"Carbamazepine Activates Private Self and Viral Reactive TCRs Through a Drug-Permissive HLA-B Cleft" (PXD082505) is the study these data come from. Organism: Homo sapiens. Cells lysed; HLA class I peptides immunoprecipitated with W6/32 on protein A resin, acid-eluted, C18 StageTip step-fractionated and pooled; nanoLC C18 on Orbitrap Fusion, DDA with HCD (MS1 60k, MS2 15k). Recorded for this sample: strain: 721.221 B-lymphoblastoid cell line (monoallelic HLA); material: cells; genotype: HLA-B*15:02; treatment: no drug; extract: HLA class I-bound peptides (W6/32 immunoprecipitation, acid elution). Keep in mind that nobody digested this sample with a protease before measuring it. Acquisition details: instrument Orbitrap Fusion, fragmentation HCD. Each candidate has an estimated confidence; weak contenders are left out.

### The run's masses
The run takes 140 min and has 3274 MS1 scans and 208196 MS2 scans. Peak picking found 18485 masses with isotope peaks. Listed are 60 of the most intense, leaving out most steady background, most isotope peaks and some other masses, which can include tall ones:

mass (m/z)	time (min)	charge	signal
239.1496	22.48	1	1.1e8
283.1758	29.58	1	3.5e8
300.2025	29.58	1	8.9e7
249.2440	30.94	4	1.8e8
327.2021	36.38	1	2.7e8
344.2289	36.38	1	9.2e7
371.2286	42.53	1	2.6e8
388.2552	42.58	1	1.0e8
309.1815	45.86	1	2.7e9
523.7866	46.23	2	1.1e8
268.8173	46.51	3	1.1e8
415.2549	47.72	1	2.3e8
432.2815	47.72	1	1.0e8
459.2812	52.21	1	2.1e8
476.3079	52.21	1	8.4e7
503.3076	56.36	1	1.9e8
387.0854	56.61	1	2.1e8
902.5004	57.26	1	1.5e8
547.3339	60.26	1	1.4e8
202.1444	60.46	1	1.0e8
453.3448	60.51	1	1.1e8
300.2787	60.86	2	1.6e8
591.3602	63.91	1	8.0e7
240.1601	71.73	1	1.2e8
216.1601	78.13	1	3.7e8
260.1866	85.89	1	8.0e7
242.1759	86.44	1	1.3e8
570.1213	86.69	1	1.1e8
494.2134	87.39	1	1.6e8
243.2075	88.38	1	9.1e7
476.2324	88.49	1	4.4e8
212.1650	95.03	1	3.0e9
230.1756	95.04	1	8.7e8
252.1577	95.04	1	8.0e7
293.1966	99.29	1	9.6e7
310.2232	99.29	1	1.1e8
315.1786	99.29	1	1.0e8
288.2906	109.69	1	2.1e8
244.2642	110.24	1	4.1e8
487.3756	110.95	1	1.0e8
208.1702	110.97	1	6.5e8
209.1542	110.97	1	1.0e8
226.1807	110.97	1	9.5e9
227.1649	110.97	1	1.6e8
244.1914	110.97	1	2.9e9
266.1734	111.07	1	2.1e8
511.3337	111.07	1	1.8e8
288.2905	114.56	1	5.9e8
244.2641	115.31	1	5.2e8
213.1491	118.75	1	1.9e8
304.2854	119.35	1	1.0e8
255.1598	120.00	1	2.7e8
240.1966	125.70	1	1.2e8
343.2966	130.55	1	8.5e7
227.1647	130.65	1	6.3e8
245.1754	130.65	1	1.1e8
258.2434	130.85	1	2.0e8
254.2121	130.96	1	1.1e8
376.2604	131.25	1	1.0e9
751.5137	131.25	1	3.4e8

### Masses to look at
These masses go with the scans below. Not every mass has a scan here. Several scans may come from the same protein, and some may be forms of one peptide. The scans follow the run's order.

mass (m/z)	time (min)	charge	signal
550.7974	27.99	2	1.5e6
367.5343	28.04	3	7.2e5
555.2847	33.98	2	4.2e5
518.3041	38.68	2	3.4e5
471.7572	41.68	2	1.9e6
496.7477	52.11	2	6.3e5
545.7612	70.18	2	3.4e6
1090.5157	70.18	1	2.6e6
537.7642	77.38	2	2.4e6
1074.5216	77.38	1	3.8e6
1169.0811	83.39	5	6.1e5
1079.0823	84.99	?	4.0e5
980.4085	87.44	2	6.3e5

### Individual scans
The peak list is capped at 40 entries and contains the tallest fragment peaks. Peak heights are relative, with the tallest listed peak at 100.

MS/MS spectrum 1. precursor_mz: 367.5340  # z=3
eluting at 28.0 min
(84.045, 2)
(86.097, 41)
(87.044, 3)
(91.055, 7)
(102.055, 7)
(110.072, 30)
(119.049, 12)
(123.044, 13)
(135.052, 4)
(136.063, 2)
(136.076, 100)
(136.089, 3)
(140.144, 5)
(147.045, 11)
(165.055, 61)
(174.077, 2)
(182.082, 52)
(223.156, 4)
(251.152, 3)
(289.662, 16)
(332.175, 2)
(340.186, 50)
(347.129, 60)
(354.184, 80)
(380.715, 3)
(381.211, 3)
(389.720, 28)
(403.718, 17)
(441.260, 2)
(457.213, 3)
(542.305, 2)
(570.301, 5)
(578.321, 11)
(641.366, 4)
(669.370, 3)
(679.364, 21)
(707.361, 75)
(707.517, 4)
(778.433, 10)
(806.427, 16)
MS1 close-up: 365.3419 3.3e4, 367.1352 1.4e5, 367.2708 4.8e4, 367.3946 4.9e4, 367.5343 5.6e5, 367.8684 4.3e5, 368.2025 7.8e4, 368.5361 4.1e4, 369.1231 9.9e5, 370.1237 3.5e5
Possible identities:
1. HLRGNEVLY	almost certain
Protein: DNA-directed RNA polymerase II subunit RPB2 (POLR2B, P30876)
Matched peaks: 136.076: imm. Y, 354.184: b(6)++, 707.361: b(6)+, 182.082: y(1)+, 86.097: imm. L/I, 110.072: imm. H, 679.364: a(6)+, 403.718: b(7)++, 289.662: b(5)++, 806.427: b(7)+, 578.321: b(5)+, 778.433: a(7)+, 102.055: imm. E, 223.156: a(2)+, 251.152: b(2)+, 457.213: internal RGNE, 441.260: internal LRGN, 84.045: imm. E-H2O

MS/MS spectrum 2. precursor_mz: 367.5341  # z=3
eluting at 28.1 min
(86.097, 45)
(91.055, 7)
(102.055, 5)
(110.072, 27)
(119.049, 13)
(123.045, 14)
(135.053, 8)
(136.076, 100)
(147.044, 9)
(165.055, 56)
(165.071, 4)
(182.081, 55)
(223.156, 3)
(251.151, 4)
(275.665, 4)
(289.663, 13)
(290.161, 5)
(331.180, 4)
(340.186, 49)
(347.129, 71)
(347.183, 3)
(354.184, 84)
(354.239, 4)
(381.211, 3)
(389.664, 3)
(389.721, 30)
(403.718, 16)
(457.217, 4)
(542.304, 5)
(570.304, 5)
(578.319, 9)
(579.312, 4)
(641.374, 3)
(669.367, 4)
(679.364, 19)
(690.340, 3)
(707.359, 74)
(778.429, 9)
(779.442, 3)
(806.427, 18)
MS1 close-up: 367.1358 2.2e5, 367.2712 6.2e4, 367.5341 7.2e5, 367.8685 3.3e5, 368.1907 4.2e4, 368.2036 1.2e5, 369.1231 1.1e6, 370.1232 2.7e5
The same precursor as scan 1 and at about the same time. The peaks in common include that scan's b(2)+, b(5)+, b(5)++, b(6)+, b(6)++, b(7)+, b(7)++ and y(1)+.
Possible identities:
1. HLRGNEVLY	almost certain
Protein: DNA-directed RNA polymerase II subunit RPB2 (POLR2B, P30876)
Matched peaks: 136.076: imm. Y, 354.184: b(6)++, 707.359: b(6)+, 182.081: y(1)+, 86.097: imm. L/I, 110.072: imm. H, 679.364: a(6)+, 806.427: b(7)+, 403.718: b(7)++, 289.663: b(5)++, 778.429: a(7)+, 578.319: b(5)+, 102.055: imm. E, 251.151: b(2)+, 457.217: internal RGNE, 223.156: a(2)+, 690.340: b(6)-NH3+

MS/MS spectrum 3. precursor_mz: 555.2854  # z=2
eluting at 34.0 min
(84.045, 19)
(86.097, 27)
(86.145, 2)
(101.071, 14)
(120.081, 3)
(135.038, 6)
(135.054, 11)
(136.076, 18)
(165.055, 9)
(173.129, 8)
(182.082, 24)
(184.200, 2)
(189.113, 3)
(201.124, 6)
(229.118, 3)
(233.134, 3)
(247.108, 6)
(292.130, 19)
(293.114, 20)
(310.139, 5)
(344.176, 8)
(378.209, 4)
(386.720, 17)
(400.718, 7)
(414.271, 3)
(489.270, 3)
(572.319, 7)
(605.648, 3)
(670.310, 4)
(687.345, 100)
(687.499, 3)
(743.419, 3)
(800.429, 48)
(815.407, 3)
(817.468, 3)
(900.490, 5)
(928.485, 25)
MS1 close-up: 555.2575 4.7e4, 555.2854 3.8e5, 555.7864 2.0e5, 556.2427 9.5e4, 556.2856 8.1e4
Possible identities:
1. SLRSQDIQY	almost certain
Protein: Tumor necrosis factor receptor superfamily member 19 (TNFRSF19, Q9NS68)
Matched peaks: 687.345: b(6)+, 800.429: b(7)+, 86.097: imm. L/I, 928.485: b(8)+, 182.082: y(1)+, 293.114: y(2)-NH3+, 292.130: y(2)-H2O+, 84.045: imm. Q-NH3, 136.076: imm. Y, 101.071: imm. Q, 344.176: b(6)++, 173.129: a(2)+, 572.319: b(5)+, 400.718: b(7)++, 201.124: b(2)+, 310.139: y(2)+, 900.490: a(8)+, 229.118: internal DI

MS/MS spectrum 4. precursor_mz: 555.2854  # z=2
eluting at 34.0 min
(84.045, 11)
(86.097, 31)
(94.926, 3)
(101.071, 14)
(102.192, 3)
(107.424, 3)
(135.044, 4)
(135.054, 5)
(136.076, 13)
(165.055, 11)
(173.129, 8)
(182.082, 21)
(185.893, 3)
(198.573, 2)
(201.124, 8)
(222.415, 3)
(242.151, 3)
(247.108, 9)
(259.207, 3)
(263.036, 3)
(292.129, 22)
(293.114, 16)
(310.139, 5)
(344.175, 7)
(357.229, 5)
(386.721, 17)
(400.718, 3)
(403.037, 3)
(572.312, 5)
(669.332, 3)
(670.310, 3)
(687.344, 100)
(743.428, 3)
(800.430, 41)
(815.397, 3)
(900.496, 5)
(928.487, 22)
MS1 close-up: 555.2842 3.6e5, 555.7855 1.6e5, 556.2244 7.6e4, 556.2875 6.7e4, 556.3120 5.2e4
The same precursor as scan 3 and at about the same time. The peaks in common include that scan's b(5)+, b(6)+, b(6)++, b(7)+, b(7)++, b(8)+, y(1)+ and y(2)+.
Possible identities:
1. SLRSQDIQY	almost certain
Protein: Tumor necrosis factor receptor superfamily member 19 (TNFRSF19, Q9NS68)
Matched peaks: 687.344: b(6)+, 800.430: b(7)+, 86.097: imm. L/I, 292.129: y(2)-H2O+, 928.487: b(8)+, 182.082: y(1)+, 293.114: y(2)-NH3+, 101.071: imm. Q, 136.076: imm. Y, 84.045: imm. Q-NH3, 201.124: b(2)+, 173.129: a(2)+, 344.175: b(6)++, 572.312: b(5)+, 900.496: a(8)+, 310.139: y(2)+, 357.229: b(3)+, 400.718: b(7)++, 242.151: internal IQ, 669.332: b(6)-H2O+

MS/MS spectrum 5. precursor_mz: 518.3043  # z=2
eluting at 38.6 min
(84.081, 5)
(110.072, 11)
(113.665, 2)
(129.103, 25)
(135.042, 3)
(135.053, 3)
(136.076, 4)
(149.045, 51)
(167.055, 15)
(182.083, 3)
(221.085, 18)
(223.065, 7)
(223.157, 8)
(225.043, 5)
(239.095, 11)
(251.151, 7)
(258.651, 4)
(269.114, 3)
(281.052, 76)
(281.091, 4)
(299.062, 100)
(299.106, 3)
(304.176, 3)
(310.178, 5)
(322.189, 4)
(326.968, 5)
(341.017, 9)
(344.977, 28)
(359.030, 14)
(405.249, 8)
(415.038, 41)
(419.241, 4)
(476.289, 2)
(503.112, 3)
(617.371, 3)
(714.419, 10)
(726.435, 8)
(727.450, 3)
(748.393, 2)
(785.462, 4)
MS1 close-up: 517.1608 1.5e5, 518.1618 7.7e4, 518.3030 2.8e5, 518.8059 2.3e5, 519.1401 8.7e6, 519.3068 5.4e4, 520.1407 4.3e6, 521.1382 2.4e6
Possible identities:
1. HLAPPPLKY	highly likely
Protein: Probable helicase with zinc finger domain (HELZ, P42694)
Matched peaks: 110.072: imm. H, 714.419: y(6)+, 726.435: b(7)+, 223.157: a(2)+, 405.249: y(3)-H2O+, 251.151: b(2)+, 84.081: imm. K-NH3, 310.178: y(2)+, 419.241: b(4)+, 785.462: y(7)+, 322.189: b(3)+, 258.651: b(5)++, 136.076: imm. Y, 304.176: b(3)-H2O+, 182.083: y(1)+, 617.371: y(5)+

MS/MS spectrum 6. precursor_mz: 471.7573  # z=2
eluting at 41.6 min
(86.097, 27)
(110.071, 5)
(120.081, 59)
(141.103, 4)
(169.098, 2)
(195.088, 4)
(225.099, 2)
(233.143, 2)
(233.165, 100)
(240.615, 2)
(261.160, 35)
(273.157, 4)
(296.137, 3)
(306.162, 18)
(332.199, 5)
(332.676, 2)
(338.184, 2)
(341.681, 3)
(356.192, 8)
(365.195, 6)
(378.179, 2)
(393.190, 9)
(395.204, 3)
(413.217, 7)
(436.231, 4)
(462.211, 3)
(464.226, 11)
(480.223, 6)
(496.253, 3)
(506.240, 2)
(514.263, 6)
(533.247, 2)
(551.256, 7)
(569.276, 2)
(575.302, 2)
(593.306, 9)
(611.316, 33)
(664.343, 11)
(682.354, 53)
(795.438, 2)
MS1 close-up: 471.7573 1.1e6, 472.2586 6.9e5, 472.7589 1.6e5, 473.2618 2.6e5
Possible identities:
1. FIAPTGHSL	almost certain
Protein: Septin-6 (SEPTIN6, Q14141) (or a close relative)
Matched peaks: 233.165: a(2)+, 120.081: imm. F, 682.354: y(7)+, 261.160: b(2)+, 611.316: y(6)+, 86.097: imm. L/I, 306.162: y(6)++, 664.343: y(7)-H2O+, 393.190: internal PTGH, 593.306: y(6)-H2O+, 356.192: y(3)+, 413.217: y(4)+, 514.263: y(5)+, 480.223: internal PTGHS, 332.199: b(3)+, 110.071: imm. H, 141.103: internal AP-CO, 195.088: internal GH, 341.681: y(7)++, 496.253: y(5)-H2O+, 296.137: internal TGH, 395.204: y(4)-H2O+, 225.099: internal HS, 338.184: y(3)-H2O+, 169.098: internal AP, 795.438: y(8)+, 332.676: y(7)-H2O++

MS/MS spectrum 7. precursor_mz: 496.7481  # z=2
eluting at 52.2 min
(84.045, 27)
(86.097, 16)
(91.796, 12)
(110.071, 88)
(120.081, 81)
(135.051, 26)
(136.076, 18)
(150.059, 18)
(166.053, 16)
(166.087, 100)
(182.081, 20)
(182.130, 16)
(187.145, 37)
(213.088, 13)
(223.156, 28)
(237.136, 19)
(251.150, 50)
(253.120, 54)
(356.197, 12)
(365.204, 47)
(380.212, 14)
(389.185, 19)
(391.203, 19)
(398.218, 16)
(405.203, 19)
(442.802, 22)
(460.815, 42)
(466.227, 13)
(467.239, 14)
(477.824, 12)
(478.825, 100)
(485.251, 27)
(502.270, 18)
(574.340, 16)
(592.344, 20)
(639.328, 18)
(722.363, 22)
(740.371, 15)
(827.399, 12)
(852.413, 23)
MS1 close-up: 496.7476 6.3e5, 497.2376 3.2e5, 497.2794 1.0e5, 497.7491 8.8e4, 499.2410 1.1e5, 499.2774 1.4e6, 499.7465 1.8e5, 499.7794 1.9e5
Possible identities:
1. HLFSPGTSF	almost certain
Protein: Rhomboid-related protein 4 (RHBDD1, Q8TEB9)
Matched peaks: 166.087: y(1)+, 110.071: imm. H, 120.081: imm. F, 253.120: y(2)+, 251.150: b(2)+, 223.156: a(2)+, 485.251: b(4)+, 722.363: b(7)-H2O+, 389.185: internal FSPG, 405.203: b(8)-H2O++, 639.328: b(6)+, 398.218: b(3)+, 86.097: imm. L/I, 740.371: b(7)+, 380.212: b(3)-H2O+, 467.239: b(4)-H2O+, 827.399: b(8)+

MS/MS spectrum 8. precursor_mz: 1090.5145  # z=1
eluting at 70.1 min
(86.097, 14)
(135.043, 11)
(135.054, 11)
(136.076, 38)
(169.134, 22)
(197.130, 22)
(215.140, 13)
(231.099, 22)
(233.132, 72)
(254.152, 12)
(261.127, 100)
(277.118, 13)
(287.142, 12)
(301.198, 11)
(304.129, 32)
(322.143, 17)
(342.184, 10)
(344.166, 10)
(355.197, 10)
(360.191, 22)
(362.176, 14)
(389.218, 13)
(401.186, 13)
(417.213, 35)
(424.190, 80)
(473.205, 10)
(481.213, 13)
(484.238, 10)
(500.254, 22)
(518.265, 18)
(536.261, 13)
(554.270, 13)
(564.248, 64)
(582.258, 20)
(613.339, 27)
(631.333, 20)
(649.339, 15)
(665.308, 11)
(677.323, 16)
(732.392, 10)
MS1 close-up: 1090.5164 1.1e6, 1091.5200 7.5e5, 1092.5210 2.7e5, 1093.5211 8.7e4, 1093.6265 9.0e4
Possible identities:
1. M(ox)LYGTITEF	almost certain
Protein: MOB kinase activator 1A (MOB1A, Q9H8S9)
Matched peaks: 261.127: b(2)+, 424.190: b(3)+, 233.132: a(2)+, 564.248: b(5)-H2O+, 136.076: imm. Y, 417.213: b(4)-CH4SO+, 304.129: internal YGT-H2O, 197.130: b(2)-CH4SO+, 231.099: internal TE, 360.191: b(3)-CH4SO+, 582.258: b(5)+, 322.143: internal YGT, 677.323: b(6)-H2O+, 86.097: imm. L/I, 215.140: internal TI, 277.118: y(2)-H2O+, 481.213: b(4)+, 732.392: b(7)-CH4SO+

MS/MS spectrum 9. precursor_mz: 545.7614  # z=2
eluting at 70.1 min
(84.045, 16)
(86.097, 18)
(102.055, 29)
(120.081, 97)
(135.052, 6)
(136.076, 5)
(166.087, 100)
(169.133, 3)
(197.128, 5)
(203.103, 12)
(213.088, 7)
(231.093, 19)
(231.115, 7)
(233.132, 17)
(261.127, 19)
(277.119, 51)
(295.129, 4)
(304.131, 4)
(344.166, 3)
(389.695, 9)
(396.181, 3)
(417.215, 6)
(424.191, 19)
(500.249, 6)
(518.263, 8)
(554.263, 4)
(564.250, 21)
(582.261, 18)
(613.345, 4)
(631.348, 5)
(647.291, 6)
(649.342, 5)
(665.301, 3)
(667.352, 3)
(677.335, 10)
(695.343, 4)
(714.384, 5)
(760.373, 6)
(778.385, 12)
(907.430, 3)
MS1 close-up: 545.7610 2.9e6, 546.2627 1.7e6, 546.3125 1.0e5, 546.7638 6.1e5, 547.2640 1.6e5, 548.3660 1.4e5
Same neutral mass as scan 8, in a different charge state and at about the same time. Recurring here: that scan's b(2)+, b(3)+ and b(5)+.
Possible identities:
1. M(ox)LYGTITEF	almost certain
Protein: MOB kinase activator 1A (MOB1A, Q9H8S9)
Matched peaks: 166.087: y(1)+, 120.081: imm. F, 277.119: y(2)-H2O+, 102.055: imm. E, 564.250: b(5)-H2O+, 424.191: b(3)+, 261.127: b(2)+, 86.097: imm. L/I, 582.261: b(5)+, 233.132: a(2)+, 84.045: imm. E-H2O, 778.385: b(7)-H2O+, 677.335: b(6)-H2O+, 518.263: b(5)-CH4SO+, 417.215: b(4)-CH4SO+, 136.076: imm. Y, 197.128: b(2)-CH4SO+, 631.348: b(6)-CH4SO+, 695.343: b(6)+, 295.129: y(2)+, 554.263: a(5)+, 907.430: b(8)-H2O+, 667.352: a(6)+, 396.181: y(3)+

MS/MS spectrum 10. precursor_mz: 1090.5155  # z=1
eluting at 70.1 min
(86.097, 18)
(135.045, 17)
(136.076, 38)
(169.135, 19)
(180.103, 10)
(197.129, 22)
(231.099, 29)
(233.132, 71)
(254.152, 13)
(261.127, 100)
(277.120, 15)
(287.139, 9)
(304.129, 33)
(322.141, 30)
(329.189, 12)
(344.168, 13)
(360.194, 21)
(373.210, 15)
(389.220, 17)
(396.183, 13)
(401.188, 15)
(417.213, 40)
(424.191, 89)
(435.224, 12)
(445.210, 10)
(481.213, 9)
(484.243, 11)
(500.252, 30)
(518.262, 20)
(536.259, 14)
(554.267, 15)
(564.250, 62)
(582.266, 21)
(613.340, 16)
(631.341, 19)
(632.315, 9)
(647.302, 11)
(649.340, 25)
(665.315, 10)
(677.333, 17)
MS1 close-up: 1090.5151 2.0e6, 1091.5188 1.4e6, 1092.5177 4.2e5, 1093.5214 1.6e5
Same neutral mass as scan 9, in a different charge state and at about the same time. Recurring here: that scan's b(2)+, b(3)+ and b(5)+.
Possible identities:
1. M(ox)LYGTITEF	almost certain
Protein: MOB kinase activator 1A (MOB1A, Q9H8S9)
Matched peaks: 261.127: b(2)+, 424.191: b(3)+, 233.132: a(2)+, 564.250: b(5)-H2O+, 417.213: b(4)-CH4SO+, 136.076: imm. Y, 304.129: internal YGT-H2O, 322.141: internal YGT, 231.099: internal TE, 197.129: b(2)-CH4SO+, 582.266: b(5)+, 360.194: b(3)-CH4SO+, 518.262: b(5)-CH4SO+, 86.097: imm. L/I, 677.333: b(6)-H2O+, 277.120: y(2)-H2O+, 554.267: a(5)+, 373.210: internal GTIT, 435.224: internal LYGT, 481.213: b(4)+

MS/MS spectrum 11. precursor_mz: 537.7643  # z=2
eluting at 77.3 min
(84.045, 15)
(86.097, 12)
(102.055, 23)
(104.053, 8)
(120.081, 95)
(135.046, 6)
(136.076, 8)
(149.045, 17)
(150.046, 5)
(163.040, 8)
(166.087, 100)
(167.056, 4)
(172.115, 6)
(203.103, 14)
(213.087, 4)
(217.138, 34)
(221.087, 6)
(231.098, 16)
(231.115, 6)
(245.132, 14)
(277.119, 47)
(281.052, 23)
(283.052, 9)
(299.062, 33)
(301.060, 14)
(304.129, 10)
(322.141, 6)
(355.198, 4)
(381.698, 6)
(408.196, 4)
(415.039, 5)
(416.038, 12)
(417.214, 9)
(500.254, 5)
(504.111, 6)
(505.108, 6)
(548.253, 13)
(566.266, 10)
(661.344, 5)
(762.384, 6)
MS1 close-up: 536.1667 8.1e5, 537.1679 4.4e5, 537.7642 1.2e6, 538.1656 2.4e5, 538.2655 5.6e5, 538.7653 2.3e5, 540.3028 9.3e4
Relative to scan 8, this peptide measures about 15.99 Da lighter. Shifted by that mass: scan 8's b(2)+ to 245.132, b(3)+ to 408.196, b(5)+ to 566.266.
Possible identities:
1. MLYGTITEF	highly likely
Protein: MOB kinase activator 1A (MOB1A, Q9H8S9)
Matched peaks: 166.087: y(1)+, 120.081: imm. F, 277.119: y(2)-H2O+, 217.138: a(2)+, 102.055: imm. E, 231.098: internal TE, 84.045: imm. E-H2O, 203.103: internal TE-CO, 245.132: b(2)+, 548.253: b(5)-H2O+, 86.097: imm. L/I, 566.266: b(5)+, 304.129: internal YGT-H2O, 136.076: imm. Y, 104.053: imm. M, 762.384: b(7)-H2O+, 322.141: internal YGT, 661.344: b(6)-H2O+, 213.087: internal TE-H2O, 408.196: b(3)+

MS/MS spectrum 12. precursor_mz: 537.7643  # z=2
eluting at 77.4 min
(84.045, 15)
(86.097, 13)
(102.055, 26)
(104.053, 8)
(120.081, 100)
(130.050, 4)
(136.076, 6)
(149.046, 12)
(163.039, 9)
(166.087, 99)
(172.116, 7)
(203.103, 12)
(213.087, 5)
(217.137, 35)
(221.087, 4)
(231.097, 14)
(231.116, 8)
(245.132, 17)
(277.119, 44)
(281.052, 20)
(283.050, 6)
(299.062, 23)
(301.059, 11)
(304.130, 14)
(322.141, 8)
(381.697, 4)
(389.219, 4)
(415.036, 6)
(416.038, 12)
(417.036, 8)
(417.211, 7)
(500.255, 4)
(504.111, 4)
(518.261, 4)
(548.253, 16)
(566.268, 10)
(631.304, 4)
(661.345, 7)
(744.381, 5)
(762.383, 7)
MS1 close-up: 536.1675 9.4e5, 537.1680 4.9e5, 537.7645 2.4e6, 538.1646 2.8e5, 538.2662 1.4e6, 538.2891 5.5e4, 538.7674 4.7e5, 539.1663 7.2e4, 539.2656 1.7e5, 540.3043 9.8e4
The same precursor as scan 11 and at about the same time. Shared peaks include that scan's b(2)+, b(5)+ and y(1)+.
Possible identities:
1. MLYGTITEF	highly likely
Protein: MOB kinase activator 1A (MOB1A, Q9H8S9)
Matched peaks: 120.081: imm. F, 166.087: y(1)+, 277.119: y(2)-H2O+, 217.137: a(2)+, 102.055: imm. E, 245.132: b(2)+, 548.253: b(5)-H2O+, 84.045: imm. E-H2O, 304.130: internal YGT-H2O, 231.097: internal TE, 86.097: imm. L/I, 203.103: internal TE-CO, 566.268: b(5)+, 104.053: imm. M, 322.141: internal YGT, 661.345: b(6)-H2O+, 762.383: b(7)-H2O+, 136.076: imm. Y, 213.087: internal TE-H2O

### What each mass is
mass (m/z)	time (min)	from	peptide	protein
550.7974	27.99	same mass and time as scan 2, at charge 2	HLRGNEVLY	POLR2B
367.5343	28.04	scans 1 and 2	HLRGNEVLY	POLR2B
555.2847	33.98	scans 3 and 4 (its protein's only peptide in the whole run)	SLRSQDIQY	TNFRSF19 (rests on one peptide)
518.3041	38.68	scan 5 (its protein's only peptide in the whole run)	HLAPPPLKY	HELZ (rests on one peptide)
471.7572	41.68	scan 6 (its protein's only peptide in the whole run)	FIAPTGHSL	SEPTIN6 (or a close relative) (rests on one peptide)
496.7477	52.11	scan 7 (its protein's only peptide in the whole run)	HLFSPGTSF	RHBDD1 (rests on one peptide)
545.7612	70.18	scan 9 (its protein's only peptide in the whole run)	M(ox)LYGTITEF	MOB1A (rests on one peptide)
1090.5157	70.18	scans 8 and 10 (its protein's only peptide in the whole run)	M(ox)LYGTITEF	MOB1A (rests on one peptide)
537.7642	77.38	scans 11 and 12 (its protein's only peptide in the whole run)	MLYGTITEF	MOB1A (rests on one peptide)
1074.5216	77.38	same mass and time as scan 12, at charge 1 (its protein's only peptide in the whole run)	MLYGTITEF	MOB1A (rests on one peptide)
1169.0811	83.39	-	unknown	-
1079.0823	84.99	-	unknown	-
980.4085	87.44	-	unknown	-